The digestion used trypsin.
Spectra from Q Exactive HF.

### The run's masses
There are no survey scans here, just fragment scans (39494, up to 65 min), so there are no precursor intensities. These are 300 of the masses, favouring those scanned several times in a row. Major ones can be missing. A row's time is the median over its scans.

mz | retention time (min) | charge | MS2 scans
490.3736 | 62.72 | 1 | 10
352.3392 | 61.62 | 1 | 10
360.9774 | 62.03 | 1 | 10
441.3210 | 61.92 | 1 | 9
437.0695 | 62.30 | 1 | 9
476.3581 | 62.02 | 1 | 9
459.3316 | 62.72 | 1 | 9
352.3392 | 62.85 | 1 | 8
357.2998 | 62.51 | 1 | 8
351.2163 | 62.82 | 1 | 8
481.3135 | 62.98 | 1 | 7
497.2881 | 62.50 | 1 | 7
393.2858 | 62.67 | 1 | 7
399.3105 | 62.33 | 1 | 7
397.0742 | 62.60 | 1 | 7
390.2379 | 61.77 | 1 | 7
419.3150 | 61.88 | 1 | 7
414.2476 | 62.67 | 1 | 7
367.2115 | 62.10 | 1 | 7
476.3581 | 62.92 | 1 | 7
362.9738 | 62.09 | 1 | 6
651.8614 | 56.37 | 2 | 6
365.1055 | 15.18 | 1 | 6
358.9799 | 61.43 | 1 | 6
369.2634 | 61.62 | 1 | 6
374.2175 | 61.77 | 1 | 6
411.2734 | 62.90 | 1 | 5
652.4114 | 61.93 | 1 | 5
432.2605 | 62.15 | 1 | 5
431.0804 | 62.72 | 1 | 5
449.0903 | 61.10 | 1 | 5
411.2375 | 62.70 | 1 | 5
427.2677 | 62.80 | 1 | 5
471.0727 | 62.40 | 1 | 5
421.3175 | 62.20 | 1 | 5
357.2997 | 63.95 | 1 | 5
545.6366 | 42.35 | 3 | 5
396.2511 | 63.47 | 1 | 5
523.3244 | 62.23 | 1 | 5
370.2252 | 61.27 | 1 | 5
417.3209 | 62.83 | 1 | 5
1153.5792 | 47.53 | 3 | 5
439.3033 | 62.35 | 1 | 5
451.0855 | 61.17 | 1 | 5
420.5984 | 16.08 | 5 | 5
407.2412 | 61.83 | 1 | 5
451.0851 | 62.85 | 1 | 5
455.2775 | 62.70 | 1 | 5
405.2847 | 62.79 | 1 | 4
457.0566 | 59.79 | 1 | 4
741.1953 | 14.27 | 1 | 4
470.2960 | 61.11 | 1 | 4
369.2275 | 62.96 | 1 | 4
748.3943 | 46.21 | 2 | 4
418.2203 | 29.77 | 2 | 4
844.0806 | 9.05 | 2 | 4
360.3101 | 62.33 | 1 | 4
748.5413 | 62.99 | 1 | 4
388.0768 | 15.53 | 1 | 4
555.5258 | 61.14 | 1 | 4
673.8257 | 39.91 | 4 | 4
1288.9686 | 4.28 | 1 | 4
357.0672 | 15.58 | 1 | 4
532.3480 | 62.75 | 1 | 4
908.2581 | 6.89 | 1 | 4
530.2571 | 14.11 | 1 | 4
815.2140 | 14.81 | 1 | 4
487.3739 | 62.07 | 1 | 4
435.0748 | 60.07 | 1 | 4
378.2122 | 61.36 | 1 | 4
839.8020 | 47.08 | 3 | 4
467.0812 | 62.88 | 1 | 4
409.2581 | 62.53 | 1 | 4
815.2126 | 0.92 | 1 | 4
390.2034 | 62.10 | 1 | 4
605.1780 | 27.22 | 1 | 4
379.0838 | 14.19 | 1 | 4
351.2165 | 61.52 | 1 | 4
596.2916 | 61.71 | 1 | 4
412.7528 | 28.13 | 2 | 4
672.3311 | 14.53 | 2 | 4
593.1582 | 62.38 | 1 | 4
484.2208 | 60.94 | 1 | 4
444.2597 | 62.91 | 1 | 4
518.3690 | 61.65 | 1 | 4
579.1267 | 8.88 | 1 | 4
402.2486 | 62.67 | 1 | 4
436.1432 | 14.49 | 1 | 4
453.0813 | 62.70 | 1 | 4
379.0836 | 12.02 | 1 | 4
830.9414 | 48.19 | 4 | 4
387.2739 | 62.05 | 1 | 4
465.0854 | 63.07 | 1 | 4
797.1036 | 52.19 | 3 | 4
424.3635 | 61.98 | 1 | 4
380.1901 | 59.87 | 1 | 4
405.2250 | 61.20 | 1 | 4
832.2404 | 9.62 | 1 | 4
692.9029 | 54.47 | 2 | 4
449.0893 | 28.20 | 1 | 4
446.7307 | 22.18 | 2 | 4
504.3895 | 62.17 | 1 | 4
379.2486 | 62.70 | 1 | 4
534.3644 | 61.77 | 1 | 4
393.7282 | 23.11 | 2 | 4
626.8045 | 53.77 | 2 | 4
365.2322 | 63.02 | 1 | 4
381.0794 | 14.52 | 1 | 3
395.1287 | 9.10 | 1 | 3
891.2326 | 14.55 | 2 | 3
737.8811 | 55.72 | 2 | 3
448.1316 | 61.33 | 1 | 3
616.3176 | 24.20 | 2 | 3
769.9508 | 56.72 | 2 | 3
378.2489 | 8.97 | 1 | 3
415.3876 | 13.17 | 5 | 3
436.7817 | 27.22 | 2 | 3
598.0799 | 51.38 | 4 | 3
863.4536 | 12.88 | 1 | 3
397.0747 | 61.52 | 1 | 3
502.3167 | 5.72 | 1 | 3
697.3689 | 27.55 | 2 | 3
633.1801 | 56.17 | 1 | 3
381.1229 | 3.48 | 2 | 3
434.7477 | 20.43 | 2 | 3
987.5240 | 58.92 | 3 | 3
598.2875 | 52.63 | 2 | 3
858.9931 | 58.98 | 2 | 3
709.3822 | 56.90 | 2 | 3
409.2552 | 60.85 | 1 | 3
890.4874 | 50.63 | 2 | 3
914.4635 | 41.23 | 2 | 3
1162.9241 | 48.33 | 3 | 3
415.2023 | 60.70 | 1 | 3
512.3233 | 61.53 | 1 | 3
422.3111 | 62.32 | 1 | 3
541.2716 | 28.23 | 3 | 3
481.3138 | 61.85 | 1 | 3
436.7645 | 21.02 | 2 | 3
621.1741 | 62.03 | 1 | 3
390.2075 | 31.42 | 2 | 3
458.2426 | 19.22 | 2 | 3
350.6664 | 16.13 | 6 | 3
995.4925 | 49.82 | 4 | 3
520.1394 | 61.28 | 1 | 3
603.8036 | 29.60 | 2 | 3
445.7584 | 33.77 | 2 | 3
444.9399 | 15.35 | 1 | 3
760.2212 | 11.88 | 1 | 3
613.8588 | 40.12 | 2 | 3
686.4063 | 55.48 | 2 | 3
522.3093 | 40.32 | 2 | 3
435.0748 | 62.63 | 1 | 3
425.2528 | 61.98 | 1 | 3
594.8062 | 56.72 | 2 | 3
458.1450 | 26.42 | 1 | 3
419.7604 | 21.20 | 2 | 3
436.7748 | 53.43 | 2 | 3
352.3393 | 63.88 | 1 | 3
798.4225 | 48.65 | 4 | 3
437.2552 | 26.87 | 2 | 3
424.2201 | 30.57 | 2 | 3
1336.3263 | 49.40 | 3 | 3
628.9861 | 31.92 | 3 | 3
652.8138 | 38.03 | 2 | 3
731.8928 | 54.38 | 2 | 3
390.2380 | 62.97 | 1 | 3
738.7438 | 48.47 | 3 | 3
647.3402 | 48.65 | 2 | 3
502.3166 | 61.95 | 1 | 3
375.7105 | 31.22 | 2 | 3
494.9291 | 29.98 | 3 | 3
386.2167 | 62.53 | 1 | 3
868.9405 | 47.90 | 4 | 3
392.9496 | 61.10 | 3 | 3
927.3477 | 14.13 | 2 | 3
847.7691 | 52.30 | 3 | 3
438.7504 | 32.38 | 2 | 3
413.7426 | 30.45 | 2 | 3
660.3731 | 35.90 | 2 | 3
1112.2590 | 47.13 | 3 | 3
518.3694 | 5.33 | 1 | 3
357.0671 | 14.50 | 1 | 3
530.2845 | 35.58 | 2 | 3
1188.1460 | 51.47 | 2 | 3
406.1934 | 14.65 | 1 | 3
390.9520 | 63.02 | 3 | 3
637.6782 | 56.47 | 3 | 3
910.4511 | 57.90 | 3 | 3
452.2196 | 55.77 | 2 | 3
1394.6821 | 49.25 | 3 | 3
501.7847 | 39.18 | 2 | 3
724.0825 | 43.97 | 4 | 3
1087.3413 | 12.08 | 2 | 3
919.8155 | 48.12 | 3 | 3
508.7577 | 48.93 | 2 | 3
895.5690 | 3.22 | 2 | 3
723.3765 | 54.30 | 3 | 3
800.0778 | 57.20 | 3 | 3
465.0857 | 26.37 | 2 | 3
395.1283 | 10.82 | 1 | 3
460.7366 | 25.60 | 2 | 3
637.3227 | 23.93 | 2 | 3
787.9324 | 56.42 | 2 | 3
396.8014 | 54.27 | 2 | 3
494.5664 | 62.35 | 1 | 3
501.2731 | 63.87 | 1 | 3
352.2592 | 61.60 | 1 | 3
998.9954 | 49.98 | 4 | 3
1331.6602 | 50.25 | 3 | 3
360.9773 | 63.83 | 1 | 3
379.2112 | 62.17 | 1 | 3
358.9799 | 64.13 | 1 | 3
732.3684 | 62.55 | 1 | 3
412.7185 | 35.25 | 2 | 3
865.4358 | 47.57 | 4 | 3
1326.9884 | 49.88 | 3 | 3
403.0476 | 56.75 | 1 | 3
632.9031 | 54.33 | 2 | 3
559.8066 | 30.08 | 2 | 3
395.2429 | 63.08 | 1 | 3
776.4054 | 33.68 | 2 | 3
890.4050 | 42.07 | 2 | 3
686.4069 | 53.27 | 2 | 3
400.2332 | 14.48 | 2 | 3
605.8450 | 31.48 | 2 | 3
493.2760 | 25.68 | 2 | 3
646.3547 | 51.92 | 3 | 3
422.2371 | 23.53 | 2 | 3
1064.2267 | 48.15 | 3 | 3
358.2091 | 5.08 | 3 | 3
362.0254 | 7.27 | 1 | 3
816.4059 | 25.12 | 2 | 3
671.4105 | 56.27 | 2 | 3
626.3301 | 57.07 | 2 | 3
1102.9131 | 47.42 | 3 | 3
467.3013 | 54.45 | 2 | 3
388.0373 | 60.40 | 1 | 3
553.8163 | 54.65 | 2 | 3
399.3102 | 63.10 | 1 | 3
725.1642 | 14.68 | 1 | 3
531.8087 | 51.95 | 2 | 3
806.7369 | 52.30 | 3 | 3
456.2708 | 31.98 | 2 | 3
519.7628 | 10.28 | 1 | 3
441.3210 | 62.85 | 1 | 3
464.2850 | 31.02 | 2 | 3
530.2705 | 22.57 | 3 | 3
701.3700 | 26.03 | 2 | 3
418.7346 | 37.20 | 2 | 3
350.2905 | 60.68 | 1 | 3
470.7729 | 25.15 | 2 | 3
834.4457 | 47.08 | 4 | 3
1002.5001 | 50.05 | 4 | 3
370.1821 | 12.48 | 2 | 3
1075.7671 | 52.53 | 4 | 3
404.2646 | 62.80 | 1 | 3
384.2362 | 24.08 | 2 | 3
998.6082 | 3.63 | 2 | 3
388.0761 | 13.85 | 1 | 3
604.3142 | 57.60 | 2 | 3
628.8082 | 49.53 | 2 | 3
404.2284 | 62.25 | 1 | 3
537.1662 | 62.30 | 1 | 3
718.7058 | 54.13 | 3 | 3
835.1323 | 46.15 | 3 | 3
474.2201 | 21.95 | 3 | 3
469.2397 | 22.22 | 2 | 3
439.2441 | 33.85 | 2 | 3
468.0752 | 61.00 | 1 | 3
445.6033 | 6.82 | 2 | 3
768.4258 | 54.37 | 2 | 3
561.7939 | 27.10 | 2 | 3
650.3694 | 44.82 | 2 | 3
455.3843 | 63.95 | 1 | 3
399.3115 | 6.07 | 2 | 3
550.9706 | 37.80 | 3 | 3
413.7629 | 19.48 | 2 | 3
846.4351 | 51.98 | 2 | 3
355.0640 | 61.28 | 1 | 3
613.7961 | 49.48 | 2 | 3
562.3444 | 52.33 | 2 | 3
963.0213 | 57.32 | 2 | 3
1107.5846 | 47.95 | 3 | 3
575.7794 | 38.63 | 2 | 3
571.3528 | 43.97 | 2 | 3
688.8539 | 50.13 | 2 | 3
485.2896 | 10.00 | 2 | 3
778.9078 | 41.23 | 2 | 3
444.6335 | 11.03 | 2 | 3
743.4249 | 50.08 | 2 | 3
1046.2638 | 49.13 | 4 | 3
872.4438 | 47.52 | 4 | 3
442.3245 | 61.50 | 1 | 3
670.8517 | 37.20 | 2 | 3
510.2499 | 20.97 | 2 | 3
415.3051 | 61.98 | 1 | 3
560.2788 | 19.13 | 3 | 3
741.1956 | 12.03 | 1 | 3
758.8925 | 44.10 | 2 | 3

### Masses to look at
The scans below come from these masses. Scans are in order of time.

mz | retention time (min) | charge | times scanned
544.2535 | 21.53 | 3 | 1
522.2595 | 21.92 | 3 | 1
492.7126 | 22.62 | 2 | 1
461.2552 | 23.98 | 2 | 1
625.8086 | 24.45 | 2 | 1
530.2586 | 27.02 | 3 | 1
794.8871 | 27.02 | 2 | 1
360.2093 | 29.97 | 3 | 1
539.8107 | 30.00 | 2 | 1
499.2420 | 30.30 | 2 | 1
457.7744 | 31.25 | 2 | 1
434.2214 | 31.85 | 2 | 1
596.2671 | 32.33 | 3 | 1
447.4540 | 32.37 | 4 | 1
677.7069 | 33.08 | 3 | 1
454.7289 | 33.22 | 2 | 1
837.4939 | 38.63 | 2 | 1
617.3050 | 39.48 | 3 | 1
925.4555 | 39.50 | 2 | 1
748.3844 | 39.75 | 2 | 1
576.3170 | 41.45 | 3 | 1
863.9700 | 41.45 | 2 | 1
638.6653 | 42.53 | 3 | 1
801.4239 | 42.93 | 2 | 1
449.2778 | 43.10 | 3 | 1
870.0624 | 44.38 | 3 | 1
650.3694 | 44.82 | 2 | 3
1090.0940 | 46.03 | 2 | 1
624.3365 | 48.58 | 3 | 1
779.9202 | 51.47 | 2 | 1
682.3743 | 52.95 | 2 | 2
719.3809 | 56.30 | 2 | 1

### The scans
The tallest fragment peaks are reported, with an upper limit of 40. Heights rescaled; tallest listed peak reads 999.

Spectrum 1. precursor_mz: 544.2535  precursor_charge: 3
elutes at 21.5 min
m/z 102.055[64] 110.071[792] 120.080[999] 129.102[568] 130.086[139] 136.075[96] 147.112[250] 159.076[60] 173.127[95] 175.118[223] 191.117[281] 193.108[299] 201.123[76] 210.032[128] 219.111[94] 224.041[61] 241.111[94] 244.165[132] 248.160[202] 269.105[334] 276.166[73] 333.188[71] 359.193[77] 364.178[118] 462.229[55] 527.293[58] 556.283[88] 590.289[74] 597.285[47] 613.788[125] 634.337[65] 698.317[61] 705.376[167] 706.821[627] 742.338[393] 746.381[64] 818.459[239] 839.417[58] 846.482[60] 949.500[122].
Peptide: FAGEDRYTTQESAR (secure)
Explained peaks: immonium E 102.055, immonium F 120.080, immonium Y 136.075, int(SA) 159.076, y1 175.118, a2 191.117, b2 219.111, y3 333.188, y4 462.229, y9++ 556.283, y5 590.289, y10++ 613.788, y12-NH3++ 698.317, y12++ 706.821, y13++ 742.338

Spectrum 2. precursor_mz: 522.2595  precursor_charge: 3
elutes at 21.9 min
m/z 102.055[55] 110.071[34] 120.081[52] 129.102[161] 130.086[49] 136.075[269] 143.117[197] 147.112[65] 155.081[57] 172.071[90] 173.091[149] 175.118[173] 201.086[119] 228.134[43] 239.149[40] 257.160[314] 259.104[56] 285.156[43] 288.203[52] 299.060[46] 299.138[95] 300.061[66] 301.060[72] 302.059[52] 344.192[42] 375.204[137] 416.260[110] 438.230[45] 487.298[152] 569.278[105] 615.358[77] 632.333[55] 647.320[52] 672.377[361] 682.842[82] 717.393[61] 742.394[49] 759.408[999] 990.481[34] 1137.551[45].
Peptide: AEAGVFDDKDVKDR (secure)
Explained peaks: immonium E 102.055, immonium F 120.081, a2 173.091, y1 175.118, b2 201.086, y7++ 438.230, y9++ 569.278, y5 632.333, y11++ 647.320, y12++ 682.842, y8 990.481, y9 1137.551

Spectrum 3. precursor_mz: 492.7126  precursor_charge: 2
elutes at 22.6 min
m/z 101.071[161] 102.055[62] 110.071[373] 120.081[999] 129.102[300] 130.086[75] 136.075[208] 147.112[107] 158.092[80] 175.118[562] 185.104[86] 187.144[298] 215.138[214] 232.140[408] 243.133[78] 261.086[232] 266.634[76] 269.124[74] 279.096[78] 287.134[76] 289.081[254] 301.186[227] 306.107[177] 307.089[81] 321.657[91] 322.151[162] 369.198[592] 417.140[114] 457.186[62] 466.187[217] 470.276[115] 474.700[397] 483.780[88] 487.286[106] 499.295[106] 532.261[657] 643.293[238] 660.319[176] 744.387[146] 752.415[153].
Peptide: no confident match

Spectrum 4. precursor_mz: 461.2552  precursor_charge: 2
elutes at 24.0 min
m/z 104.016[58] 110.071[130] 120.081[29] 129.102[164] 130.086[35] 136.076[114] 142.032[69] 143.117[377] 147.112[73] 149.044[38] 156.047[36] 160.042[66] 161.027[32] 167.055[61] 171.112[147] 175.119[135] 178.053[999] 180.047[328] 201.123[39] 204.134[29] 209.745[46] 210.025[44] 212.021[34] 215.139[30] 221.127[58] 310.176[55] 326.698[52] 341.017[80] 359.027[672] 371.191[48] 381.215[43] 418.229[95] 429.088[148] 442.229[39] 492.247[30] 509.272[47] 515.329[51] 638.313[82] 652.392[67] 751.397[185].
Peptide: AVLEQAYK (secure)
Explained peaks: y1-H2O 129.102, y1-NH3 130.086, immonium Y 136.076, a2 143.117, y1 147.112, b2 171.112, y2 310.176, int(LEQ) 371.191, y3 381.215, int(LEQA) 442.229, y4-NH3 492.247, y4 509.272, y5 638.313, y6 751.397

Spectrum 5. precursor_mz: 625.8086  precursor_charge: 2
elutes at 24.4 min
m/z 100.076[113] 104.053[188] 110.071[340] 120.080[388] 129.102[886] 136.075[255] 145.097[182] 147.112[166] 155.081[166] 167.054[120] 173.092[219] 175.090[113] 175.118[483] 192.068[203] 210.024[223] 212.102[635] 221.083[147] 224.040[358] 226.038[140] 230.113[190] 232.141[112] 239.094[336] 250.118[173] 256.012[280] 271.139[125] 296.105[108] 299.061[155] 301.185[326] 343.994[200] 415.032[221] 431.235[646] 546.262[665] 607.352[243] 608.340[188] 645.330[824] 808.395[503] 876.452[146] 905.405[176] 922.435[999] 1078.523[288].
Peptide: ATGVNYVDAQGR (secure)
Explained peaks: immonium Y 136.075, a2 145.097, b2-H2O 155.081, b2 173.092, y1 175.118, b3-H2O 212.102, b3 230.113, y2 232.141, int(GVN) 271.139, y4 431.235, y5 546.262, y6 645.330, y7 808.395, y8-NH3 905.405, y8 922.435, y10 1078.523

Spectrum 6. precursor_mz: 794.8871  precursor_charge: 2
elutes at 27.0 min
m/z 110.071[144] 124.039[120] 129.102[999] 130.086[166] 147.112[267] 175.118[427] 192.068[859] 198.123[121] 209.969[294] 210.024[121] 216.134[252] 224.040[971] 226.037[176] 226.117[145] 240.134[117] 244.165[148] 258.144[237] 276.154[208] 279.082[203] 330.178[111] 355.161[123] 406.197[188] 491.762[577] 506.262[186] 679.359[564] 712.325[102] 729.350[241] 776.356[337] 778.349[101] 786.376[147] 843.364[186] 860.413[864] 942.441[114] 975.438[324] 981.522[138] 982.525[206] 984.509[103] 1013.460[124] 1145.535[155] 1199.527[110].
Peptide: SKNNGIDPQEMVEK (secure)
Explained peaks: y1-H2O 129.102, y1-NH3 130.086, y1 147.112, b2-H2O 198.123, b2 216.134, y2-H2O 258.144, y2 276.154, b3 330.178, int(PQE) 355.161, y4 506.262, b7-NH3 712.325, b7 729.350, precursor-NH3++ 786.376, y7 860.413, y8 975.438, y10 1145.535

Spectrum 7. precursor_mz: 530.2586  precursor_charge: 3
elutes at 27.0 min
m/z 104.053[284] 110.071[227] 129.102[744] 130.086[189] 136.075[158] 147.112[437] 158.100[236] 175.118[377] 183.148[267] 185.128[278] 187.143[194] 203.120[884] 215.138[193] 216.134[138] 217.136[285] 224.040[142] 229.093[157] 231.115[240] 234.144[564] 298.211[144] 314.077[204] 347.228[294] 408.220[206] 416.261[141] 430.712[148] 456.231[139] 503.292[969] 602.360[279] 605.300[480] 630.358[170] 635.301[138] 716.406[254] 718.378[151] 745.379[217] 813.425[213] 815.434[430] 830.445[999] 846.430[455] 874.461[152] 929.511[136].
Peptide: SKNNGIDPQEMVEK (probable)
Explained peaks: immonium M 104.053, y1-H2O 129.102, y1-NH3 130.086, y1 147.112, b2 216.134, y7++ 430.712, y5 635.301

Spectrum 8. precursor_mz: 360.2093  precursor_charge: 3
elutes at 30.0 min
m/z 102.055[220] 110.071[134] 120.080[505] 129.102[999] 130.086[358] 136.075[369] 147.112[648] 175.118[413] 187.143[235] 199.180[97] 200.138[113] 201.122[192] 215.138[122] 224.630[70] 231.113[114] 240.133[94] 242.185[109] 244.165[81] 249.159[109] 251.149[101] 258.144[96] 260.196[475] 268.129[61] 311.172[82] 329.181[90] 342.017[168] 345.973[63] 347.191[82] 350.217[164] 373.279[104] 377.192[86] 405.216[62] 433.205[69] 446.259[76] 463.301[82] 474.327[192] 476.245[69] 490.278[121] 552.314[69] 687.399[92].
Peptide: AKEFETILK (secure)
Explained peaks: immonium E 102.055, immonium F 120.080, y1-H2O 129.102, y1-NH3 130.086, y1 147.112, y3++ 187.143, b2 200.138, y2-H2O 242.185, y2 260.196, b3-H2O 311.172, b3 329.181, y3 373.279, y4 474.327, b4 476.245

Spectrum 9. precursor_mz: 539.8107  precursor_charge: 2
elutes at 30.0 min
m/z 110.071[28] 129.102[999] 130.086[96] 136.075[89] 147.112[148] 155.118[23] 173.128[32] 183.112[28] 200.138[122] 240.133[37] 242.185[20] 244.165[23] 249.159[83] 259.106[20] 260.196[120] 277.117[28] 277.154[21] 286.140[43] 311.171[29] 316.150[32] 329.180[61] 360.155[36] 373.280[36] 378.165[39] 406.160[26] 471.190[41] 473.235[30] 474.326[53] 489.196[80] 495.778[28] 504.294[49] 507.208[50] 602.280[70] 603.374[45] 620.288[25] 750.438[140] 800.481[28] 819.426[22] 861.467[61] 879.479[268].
The same neutral mass as scan 8, at another charge and at about the same time. Recurring here: scan 8's b2, b3, y1, y2, y3 and y4.
Peptide: AKEFETILK (secure)
Explained peaks: y1-H2O 129.102, y1-NH3 130.086, y1 147.112, b2-NH3 183.112, b2 200.138, y2-H2O 242.185, int(EF-H2O) 259.106, y2 260.196, int(EF) 277.117, b3-H2O 311.171, b3 329.180, int(FET-H2O) 360.155, y3 373.280, int(FET) 378.165, int(EFE) 406.160, y4 474.326, y8-NH3++ 495.778, y8++ 504.294, int(EFET) 507.208, y5 603.374, y6 750.438, b7 819.426, y7-H2O 861.467, y7 879.479

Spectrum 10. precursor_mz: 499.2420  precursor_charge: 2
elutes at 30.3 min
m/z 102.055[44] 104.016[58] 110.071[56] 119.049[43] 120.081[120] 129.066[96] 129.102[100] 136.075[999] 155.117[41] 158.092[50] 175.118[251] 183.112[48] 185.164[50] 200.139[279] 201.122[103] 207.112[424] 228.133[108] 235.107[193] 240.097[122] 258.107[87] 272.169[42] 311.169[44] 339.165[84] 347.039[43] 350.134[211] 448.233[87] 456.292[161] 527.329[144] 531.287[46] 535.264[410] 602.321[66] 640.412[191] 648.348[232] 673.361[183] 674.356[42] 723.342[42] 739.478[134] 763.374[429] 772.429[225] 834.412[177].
Peptide: YADVIC[+71.0371]SR (favoured)
Explained peaks: immonium Y 136.075, y1-NH3 158.092, y1 175.118, a2 207.112, b2 235.107, b3 350.134, y5 648.348, y6 763.374, y7 834.412

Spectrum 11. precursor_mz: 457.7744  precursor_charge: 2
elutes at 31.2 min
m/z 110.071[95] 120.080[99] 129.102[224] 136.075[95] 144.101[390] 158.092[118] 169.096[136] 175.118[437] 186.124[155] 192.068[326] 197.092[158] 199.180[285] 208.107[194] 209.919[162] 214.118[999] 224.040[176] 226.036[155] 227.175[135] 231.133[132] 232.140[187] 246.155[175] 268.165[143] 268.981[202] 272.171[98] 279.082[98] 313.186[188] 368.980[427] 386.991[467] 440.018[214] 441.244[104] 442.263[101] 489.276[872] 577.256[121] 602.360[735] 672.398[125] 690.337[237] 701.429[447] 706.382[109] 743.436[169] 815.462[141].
Peptide: VNVLGVASR (secure)
Explained peaks: y1-NH3 158.092, y1 175.118, a2 186.124, b2-NH3 197.092, b2 214.118, b3 313.186, y5 489.276, y6 602.360, y7 701.429, y8 815.462

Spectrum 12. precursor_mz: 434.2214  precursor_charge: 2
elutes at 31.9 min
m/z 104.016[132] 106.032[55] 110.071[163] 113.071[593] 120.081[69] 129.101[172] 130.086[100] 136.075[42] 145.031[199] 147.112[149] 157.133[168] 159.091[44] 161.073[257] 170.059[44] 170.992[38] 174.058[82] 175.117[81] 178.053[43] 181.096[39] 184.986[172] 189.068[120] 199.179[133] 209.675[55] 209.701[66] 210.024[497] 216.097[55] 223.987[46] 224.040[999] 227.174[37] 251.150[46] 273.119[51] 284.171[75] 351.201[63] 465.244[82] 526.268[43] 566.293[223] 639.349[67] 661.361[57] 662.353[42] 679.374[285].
Peptide: GMLTNGFK (secure)
Explained peaks: immonium F 120.081, y1-H2O 129.101, y1-NH3 130.086, y1 147.112, a2 161.073, b2 189.068, int(TNG) 273.119, y3 351.201, y4 465.244, y5 566.293, y6-H2O 661.361, y6-NH3 662.353, y6 679.374

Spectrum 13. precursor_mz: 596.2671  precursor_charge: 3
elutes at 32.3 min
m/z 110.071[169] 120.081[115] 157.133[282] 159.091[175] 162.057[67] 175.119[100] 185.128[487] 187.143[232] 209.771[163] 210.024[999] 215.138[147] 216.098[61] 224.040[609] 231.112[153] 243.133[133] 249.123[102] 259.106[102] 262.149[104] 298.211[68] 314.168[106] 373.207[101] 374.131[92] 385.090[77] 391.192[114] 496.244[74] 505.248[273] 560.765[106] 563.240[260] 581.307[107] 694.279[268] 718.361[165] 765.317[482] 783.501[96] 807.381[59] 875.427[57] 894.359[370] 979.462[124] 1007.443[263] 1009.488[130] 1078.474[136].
Peptide: EFDAWEPGHHTGTFR (probable)
Explained peaks: immonium H 110.071, immonium F 120.081, immonium W 159.091, y1 175.119, a2 249.123, b2-H2O 259.106, b3-H2O 374.131, y9-H2O++ 496.244, y9++ 505.248, y10-H2O++ 560.765, y5 581.307, y6 718.361, y9 1009.488

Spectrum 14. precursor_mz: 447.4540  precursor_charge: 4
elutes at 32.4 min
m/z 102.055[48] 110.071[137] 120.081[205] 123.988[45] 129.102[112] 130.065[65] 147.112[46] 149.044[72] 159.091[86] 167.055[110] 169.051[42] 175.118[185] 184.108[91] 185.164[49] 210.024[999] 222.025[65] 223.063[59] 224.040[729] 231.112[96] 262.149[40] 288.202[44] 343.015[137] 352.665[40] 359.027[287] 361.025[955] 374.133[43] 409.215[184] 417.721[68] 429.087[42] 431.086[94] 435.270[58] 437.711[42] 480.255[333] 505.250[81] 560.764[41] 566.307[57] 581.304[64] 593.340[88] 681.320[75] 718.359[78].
The same neutral mass as scan 13, in a different charge state and at about the same time. The peaks in common include scan 13's y1, y5, y6 and y9++.
Peptide: EFDAWEPGHHTGTFR (probable)
Explained peaks: a1 102.055, immonium H 110.071, immonium F 120.081, immonium W 159.091, y1 175.118, b3-H2O 374.133, y4 480.255, y9++ 505.250, y10-H2O++ 560.764, y5 581.304, y6 718.359

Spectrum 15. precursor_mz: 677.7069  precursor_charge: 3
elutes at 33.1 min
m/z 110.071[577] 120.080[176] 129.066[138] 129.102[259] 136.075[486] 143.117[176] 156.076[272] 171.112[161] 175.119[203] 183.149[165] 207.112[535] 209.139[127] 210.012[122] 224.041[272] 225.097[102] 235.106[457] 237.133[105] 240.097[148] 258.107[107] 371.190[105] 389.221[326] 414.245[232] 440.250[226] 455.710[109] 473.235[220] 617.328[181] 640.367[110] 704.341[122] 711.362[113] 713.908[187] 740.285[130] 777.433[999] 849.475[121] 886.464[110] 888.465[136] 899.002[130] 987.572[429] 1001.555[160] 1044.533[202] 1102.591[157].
Peptide: AYVGVDPVKDPIPVRPTAH (probable)
Explained peaks: immonium H 110.071, immonium Y 136.075, y1 156.076, a2 207.112, b2 235.106, int(VGVD) 371.190, y7++ 389.221, int(DPVK) 440.250, y13++ 713.908, y7 777.433, y16++ 849.475, y17++ 899.002, y9 987.572, b10 1044.533, y10 1102.591

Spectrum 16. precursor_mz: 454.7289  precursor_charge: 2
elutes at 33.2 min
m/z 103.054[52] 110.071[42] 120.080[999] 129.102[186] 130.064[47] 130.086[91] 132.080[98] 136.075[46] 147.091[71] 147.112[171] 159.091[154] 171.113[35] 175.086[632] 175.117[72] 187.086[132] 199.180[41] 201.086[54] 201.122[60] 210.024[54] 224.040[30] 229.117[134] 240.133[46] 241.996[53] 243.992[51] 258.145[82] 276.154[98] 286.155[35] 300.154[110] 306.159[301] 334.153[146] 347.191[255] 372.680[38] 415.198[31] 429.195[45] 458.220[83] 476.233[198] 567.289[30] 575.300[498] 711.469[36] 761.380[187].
Peptide: FWVEAEK (secure)
Explained peaks: immonium F 120.080, y1-H2O 129.102, y1-NH3 130.086, y1 147.112, immonium W 159.091, int(EA) 201.086, int(VE-CO) 201.122, int(VE) 229.117, y2-H2O 258.145, y2 276.154, int(WV) 286.155, int(VEA) 300.154, a2 306.159, b2 334.153, y3 347.191, y6-NH3++ 372.680, int(WVE) 415.198, int(VEAE) 429.195, y4-H2O 458.220, y4 476.233, y5 575.300, y6 761.380

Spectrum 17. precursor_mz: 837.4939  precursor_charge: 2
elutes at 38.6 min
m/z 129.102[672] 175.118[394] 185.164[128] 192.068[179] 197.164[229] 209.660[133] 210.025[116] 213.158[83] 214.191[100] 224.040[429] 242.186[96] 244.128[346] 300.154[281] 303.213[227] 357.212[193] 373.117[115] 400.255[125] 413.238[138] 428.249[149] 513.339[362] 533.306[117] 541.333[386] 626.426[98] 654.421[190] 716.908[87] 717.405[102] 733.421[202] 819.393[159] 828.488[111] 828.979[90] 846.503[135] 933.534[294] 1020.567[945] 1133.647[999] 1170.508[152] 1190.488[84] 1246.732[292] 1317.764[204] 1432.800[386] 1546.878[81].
Peptide: KIDAIISSLSITEKR (secure)
Explained peaks: y1 175.118, a2 214.191, b2 242.186, int(IDA) 300.154, y2 303.213, b3 357.212, a4 400.255, int(IDAI) 413.238, b4 428.249, a5 513.339, y4 533.306, b5 541.333, a6 626.426, b6 654.421, y13++ 716.908, y13++ isotope 717.405, y6 733.421, b8 828.488, precursor-NH3++ 828.979, y7 846.503, y8 933.534, y9 1020.567, y10 1133.647, y11 1246.732, y12 1317.764, y13 1432.800

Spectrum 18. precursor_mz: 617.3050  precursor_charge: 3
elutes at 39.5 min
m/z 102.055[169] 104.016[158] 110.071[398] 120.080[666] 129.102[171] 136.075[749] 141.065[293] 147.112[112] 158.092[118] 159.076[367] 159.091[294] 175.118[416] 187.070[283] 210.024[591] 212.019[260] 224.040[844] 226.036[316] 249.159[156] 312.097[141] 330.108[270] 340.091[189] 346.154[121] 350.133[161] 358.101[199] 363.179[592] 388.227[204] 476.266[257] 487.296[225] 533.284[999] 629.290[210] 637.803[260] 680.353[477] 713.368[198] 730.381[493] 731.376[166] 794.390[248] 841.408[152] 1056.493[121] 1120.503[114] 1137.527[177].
Peptide: GEYLIHGTNANFGIGMR (secure)
Explained peaks: immonium E 102.055, immonium H 110.071, immonium F 120.080, immonium Y 136.075, y1-NH3 158.092, a2 159.076, y1 175.118, b2 187.070, y3-NH3 346.154, b3 350.133, y3 363.179, y4 476.266, y5 533.284, y12-NH3++ 629.290, y12++ 637.803, y6 680.353, y7 794.390, b10 1056.493, y11-NH3 1120.503, y11 1137.527

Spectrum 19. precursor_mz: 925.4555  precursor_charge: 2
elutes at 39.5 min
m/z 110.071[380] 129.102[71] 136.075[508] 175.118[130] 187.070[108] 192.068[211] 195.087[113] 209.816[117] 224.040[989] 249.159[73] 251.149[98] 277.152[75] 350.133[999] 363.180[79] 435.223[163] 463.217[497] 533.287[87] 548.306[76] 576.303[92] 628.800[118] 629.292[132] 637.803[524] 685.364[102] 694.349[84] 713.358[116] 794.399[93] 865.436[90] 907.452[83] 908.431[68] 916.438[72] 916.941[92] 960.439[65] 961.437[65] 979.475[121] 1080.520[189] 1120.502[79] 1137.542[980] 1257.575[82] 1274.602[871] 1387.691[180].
Same neutral mass as scan 18, in a different charge state and at about the same time. Shared peaks include that scan's b2, b3, y1, y3, y5, y7, y11 and y12++.
Peptide: GEYLIHGTNANFGIGMR (secure)
Explained peaks: immonium H 110.071, immonium Y 136.075, y1 175.118, b2 187.070, int(HG) 195.087, int(YL-CO) 249.159, int(IH) 251.149, int(YL) 277.152, b3 350.133, y3 363.180, a4 435.223, b4 463.217, y5 533.287, a5 548.306, b5 576.303, y12-H2O++ 628.800, y12-NH3++ 629.292, y12++ 637.803, a6 685.364, y13++ 694.349, b6 713.358, y7 794.399, y8 865.436, precursor-H2O++ 916.438, precursor-NH3++ 916.941, y9 979.475, y10 1080.520, y11-NH3 1120.502, y11 1137.542, y12-NH3 1257.575, y12 1274.602, y13 1387.691

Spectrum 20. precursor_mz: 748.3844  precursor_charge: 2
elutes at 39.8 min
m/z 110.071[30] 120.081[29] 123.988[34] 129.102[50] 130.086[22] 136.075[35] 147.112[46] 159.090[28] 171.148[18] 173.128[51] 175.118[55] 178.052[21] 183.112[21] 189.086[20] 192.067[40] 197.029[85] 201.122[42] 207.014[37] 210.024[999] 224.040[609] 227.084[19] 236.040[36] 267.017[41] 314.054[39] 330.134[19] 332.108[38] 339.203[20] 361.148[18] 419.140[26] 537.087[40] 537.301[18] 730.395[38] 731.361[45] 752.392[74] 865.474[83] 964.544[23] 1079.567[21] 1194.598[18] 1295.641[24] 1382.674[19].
Peptide: ISTDDVLSQNYIK (secure)
Explained peaks: y1-H2O 129.102, y1-NH3 130.086, immonium Y 136.075, y1 147.112, a2 173.128, b2-H2O 183.112, b2 201.122, y4 537.301, y6 752.392, y7 865.474, y8 964.544, y9 1079.567, y10 1194.598, y11 1295.641, y12 1382.674

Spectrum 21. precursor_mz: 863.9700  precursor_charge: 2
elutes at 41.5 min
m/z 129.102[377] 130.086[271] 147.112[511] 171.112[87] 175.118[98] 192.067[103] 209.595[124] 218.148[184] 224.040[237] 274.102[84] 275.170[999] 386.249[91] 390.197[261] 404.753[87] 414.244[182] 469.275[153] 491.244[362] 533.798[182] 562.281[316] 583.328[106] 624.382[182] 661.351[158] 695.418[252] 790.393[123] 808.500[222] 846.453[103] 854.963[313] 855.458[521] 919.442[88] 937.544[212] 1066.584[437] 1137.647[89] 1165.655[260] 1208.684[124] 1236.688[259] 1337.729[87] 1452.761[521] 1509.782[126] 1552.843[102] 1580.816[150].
Peptide: RGSLPIALEEVATDGAK (secure)
Explained peaks: y1-H2O 129.102, y1-NH3 130.086, y1 147.112, int(VA) 171.112, y2 218.148, int(TDG) 274.102, y3 275.170, a4 386.249, y4 390.197, b8++ 404.753, b4 414.244, b9++ 469.275, y5 491.244, b10++ 533.798, y6 562.281, b11++ 583.328, b6 624.382, y7 661.351, b7 695.418, y8 790.393, b8 808.500, precursor-H2O++ 854.963, precursor-NH3++ 855.458, b9 937.544, b10 1066.584, b11 1165.655, b12 1236.688, b13 1337.729, b14 1452.761, b15 1509.782, b16 1580.816

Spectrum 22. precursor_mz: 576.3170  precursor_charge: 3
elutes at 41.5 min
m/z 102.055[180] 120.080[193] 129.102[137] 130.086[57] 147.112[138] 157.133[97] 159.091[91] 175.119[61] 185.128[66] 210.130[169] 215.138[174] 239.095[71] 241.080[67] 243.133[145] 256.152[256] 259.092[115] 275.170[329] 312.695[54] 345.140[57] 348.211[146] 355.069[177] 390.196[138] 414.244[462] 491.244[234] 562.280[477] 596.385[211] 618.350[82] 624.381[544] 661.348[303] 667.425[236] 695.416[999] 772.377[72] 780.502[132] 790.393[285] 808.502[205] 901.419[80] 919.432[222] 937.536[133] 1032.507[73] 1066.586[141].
Same neutral mass as scan 21, at another charge and at about the same time. Recurring here: that scan's b10, y1, y3, y4, y5, y6, y7 and y8.
Peptide: RGSLPIALEEVATDGAK (secure)
Explained peaks: immonium E 102.055, y1-H2O 129.102, y1-NH3 130.086, y1 147.112, int(IA-CO) 157.133, int(IA) 185.128, int(LE-CO) 215.138, int(EE-H2O) 241.080, int(LE) 243.133, b5++ 256.152, int(EE) 259.092, y3 275.170, b6++ 312.695, int(ATDG) 345.140, b7++ 348.211, y4 390.196, b4 414.244, y5 491.244, y6 562.280, a6 596.385, b6 624.381, y7 661.348, a7 667.425, b7 695.416, y8-H2O 772.377, a8 780.502, y8 790.393, b8 808.502, y9-H2O 901.419, y9 919.432, b9 937.536, y10 1032.507, b10 1066.586

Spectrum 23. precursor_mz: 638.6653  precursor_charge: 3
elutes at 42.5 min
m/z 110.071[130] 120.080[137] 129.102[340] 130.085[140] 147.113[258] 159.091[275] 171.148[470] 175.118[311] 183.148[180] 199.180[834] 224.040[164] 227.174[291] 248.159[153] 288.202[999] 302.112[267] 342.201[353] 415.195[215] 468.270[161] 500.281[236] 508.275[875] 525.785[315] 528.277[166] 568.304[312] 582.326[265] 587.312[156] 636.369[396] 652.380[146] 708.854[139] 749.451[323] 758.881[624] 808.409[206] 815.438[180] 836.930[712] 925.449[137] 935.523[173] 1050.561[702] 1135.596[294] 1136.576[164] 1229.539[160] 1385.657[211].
Peptide: AGLGVTARPIEMMSPDLR (probable)
Explained peaks: y1 175.118, y2 288.202, y4 500.281, y5 587.312, y13++ 758.881, y14++ 808.409, y15++ 836.930

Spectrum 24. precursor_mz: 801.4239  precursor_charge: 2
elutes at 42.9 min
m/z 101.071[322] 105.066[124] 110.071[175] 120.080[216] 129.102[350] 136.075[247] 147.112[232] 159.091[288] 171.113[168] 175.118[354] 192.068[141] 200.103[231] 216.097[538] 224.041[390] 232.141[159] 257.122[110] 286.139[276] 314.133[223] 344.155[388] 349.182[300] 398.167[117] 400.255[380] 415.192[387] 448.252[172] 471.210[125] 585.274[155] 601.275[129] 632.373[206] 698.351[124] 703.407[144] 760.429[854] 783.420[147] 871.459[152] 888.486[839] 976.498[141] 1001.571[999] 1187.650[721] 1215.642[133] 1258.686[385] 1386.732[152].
Peptide: SQQAWLQGAALVSSR (secure)
Explained peaks: immonium Q 101.071, immonium W 159.091, y1 175.118, int(QA) 200.103, b2 216.097, int(QQ) 257.122, b3 344.155, y3 349.182, b4-NH3 398.167, b4 415.192, y4 448.252, b5 601.275, y6 632.373, y7 703.407, y8 760.429, y9-NH3 871.459, y9 888.486, y10 1001.571, y11 1187.650, y12 1258.686, y13 1386.732

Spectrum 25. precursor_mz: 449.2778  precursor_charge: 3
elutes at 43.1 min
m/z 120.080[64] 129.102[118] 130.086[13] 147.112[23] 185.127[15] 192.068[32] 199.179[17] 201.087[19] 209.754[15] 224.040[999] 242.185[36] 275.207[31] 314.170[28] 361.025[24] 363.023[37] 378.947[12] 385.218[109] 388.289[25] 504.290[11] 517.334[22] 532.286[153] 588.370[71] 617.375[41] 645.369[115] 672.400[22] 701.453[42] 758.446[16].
Peptide: RLDFLLAELKK (secure)
Explained peaks: immonium F 120.080, y1-H2O 129.102, y1-NH3 130.086, y1 147.112, y2 275.207, int(LAE) 314.170, b3 385.218, y3 388.289, a4 504.290, y4 517.334, b4 532.286, y5 588.370, a5 617.375, b5 645.369, y6 701.453

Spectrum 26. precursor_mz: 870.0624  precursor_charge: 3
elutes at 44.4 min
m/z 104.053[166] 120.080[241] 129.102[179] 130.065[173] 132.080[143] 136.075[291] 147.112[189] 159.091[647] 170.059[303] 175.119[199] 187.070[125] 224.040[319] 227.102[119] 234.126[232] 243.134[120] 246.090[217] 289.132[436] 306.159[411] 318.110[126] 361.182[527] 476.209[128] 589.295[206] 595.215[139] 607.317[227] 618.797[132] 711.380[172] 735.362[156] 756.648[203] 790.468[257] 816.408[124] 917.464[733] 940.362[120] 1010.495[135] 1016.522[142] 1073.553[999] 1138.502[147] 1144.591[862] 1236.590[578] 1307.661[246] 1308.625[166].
Peptide: WFNTNYHYM[Oxidation]VPEFQQGQQFK (uncertain)
Explained peaks: immonium M 104.053, immonium F 120.080, y1-H2O 129.102, immonium Y 136.075, y1 147.112, immonium W 159.091, a2 306.159, y5 607.317, y10++ 618.797, y6 735.362, y8 1010.495, y10 1236.590
Likely also present: GEMNYAGVTQVLDGER, charge 2, m/z 869.91; its peaks: y1 175.119, b2 187.070, b3 318.110, y3 361.182, y4 476.209, b5 595.215, y8 917.464, y9 1016.522, y10 1073.553, y11 1144.591

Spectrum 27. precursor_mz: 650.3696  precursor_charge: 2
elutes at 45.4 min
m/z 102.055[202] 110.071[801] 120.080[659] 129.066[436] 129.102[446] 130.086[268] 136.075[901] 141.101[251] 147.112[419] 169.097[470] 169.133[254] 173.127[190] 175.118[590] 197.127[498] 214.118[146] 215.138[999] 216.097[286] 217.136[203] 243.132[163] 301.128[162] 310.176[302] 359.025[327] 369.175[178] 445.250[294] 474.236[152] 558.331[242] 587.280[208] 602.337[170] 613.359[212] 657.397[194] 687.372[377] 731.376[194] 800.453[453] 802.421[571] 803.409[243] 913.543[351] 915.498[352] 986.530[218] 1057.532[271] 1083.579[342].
Peptide: EASVILNEVIGR (favoured)
Explained peaks: a1 102.055, y1 175.118, b4-H2O 369.175, b6 613.359, y6 687.372, y7 800.453, y8 913.543
Likely also present: TNPAIAEWLQR, charge 2, m/z 649.85; its peaks: b2 216.097, y4 602.337, y5 731.376, y6 802.421, y7 915.498

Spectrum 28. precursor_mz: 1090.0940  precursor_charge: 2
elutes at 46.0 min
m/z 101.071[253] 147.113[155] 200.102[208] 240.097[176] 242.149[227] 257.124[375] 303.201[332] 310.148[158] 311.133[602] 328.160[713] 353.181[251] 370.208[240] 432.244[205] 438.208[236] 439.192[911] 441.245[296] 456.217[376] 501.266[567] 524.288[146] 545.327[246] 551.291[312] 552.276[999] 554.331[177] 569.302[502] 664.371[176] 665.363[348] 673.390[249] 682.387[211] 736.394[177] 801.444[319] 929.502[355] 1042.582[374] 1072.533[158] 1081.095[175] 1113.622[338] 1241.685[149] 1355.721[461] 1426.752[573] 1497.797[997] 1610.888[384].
Peptide: QAQQLIAANQALQQQLEGVK (secure)
Explained peaks: a1 101.071, y1 147.113, b2 200.102, int(QL) 242.149, int(QQ) 257.124, y3 303.201, b3-H2O 310.148, b3-NH3 311.133, b3 328.160, int(QQL) 370.208, y4 432.244, b4-H2O 438.208, b4-NH3 439.192, int(AQQL) 441.245, b4 456.217, y5 545.327, b5-H2O 551.291, b5-NH3 552.276, b5 569.302, b6-H2O 664.371, b6-NH3 665.363, y6 673.390, b6 682.387, b7-NH3 736.394, y7 801.444, y8 929.502, y9 1042.582, precursor-H2O++ 1081.095, y10 1113.622, y11 1241.685, y12 1355.721, y13 1426.752, y14 1497.797, y15 1610.888

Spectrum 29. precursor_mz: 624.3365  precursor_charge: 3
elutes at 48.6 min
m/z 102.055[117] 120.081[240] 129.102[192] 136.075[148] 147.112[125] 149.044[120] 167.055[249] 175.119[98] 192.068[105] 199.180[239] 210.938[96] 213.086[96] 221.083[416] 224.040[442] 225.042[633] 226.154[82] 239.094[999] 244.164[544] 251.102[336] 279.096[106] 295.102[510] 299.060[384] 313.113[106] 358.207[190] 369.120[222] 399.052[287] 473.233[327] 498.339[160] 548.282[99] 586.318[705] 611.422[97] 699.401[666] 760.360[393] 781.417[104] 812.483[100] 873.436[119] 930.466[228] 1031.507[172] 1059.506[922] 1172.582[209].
Peptide: DYLRPDIGEILIDNPK (secure)
Explained peaks: immonium E 102.055, y1-H2O 129.102, immonium Y 136.075, y1 147.112, int(PD) 213.086, y2-H2O 226.154, y2 244.164, a2 251.102, b2 279.096, y3 358.207, y4 473.233, b4 548.282, y5 586.318, y6 699.401, b6 760.360, y7 812.483, b7 873.436, b8 930.466, a9 1031.507, b9 1059.506, b10 1172.582

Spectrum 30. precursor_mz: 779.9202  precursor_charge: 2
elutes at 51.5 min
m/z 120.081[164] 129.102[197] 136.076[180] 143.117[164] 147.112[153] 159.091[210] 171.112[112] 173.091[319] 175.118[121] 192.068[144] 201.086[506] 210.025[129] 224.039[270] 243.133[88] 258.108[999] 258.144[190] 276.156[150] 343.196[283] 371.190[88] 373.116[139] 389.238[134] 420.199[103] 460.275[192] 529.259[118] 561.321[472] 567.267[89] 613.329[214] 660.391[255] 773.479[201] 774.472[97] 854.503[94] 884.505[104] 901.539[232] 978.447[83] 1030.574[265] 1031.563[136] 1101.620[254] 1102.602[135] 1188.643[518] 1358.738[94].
Peptide: AEGLSAEQLVTALEK (secure)
Explained peaks: y1-H2O 129.102, int(GL-CO) 143.117, y1 147.112, int(GL) 171.112, a2 173.091, b2 201.086, int(LE) 243.133, b3 258.108, y2-H2O 258.144, y2 276.156, a4 343.196, b4 371.190, y3 389.238, y4 460.275, b6 529.259, y5 561.321, y6 660.391, y7 773.479, y8-NH3 884.505, y8 901.539, y9 1030.574, y10 1101.620, y11 1188.643, y13 1358.738

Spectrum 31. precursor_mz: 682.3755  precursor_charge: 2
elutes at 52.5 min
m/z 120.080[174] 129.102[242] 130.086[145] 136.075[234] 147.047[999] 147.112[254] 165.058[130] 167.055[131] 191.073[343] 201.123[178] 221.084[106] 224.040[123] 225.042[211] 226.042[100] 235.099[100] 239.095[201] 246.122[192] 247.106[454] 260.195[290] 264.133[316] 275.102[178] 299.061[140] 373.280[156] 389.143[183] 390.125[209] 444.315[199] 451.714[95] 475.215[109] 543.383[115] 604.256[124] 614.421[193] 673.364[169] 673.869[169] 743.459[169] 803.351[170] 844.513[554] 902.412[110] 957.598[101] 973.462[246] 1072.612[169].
Peptide: QYDITEAVALLK (secure)
Explained peaks: y1-H2O 129.102, y1-NH3 130.086, immonium Y 136.075, y1 147.112, y2 260.195, a2 264.133, b2-NH3 275.102, y3 373.280, b3-H2O 389.143, b3-NH3 390.125, y4 444.315, y5 543.383, b5-NH3 604.256, y6 614.421, precursor-H2O++ 673.364, precursor-NH3++ 673.869, y7 743.459, b7-H2O 803.351, y8 844.513, b8-H2O 902.412, y9 957.598, b9-H2O 973.462, y10 1072.612

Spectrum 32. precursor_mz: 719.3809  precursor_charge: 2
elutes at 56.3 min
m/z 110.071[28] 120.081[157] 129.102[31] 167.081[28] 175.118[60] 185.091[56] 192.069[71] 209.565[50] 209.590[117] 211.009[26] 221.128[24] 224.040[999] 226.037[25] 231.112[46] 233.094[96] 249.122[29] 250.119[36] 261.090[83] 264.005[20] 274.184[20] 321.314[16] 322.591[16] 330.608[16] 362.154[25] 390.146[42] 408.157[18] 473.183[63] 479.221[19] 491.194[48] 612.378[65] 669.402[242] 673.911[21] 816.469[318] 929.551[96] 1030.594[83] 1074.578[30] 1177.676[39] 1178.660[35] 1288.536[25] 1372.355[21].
Peptide: EMFTLFGPQLVR (secure)
Explained peaks: immonium F 120.081, y1 175.118, int(FT-CO) 221.128, int(FT-H2O) 231.112, a2 233.094, int(FT) 249.122, b2 261.090, y2 274.184, b3-H2O 390.146, b3 408.157, b4-H2O 491.194, y5 612.378, y6 669.402, y7 816.469, y8 929.551, y9 1030.594, y10 1177.676

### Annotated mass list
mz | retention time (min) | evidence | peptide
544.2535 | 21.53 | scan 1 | FAGEDRYTTQESAR
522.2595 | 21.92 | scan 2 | AEAGVFDDKDVKDR
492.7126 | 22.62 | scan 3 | not assigned
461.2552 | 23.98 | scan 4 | AVLEQAYK
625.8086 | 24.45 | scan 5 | ATGVNYVDAQGR
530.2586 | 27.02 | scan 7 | SKNNGIDPQEMVEK
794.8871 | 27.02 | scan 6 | SKNNGIDPQEMVEK
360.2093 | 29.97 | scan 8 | AKEFETILK
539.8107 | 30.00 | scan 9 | AKEFETILK
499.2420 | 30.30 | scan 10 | YADVIC[+71.0371]SR (uncertain)
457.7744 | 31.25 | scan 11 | VNVLGVASR
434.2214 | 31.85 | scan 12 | GMLTNGFK
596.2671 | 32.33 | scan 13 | EFDAWEPGHHTGTFR
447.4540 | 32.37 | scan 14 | EFDAWEPGHHTGTFR
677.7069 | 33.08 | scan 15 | AYVGVDPVKDPIPVRPTAH
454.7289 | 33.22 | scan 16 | FWVEAEK
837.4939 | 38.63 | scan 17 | KIDAIISSLSITEKR
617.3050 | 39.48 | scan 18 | GEYLIHGTNANFGIGMR
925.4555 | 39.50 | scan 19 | GEYLIHGTNANFGIGMR
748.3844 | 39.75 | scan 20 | ISTDDVLSQNYIK
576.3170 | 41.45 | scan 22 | RGSLPIALEEVATDGAK
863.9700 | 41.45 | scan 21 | RGSLPIALEEVATDGAK
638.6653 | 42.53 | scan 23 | AGLGVTARPIEMMSPDLR
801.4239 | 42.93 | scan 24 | SQQAWLQGAALVSSR
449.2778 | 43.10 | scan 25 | RLDFLLAELKK
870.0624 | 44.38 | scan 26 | WFNTNYHYM[Oxidation]VPEFQQGQQFK (uncertain)
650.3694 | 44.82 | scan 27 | EASVILNEVIGR (uncertain)
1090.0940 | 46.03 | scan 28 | QAQQLIAANQALQQQLEGVK
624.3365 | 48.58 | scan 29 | DYLRPDIGEILIDNPK
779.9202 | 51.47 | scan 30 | AEGLSAEQLVTALEK
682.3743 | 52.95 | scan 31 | QYDITEAVALLK
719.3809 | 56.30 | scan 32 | EMFTLFGPQLVR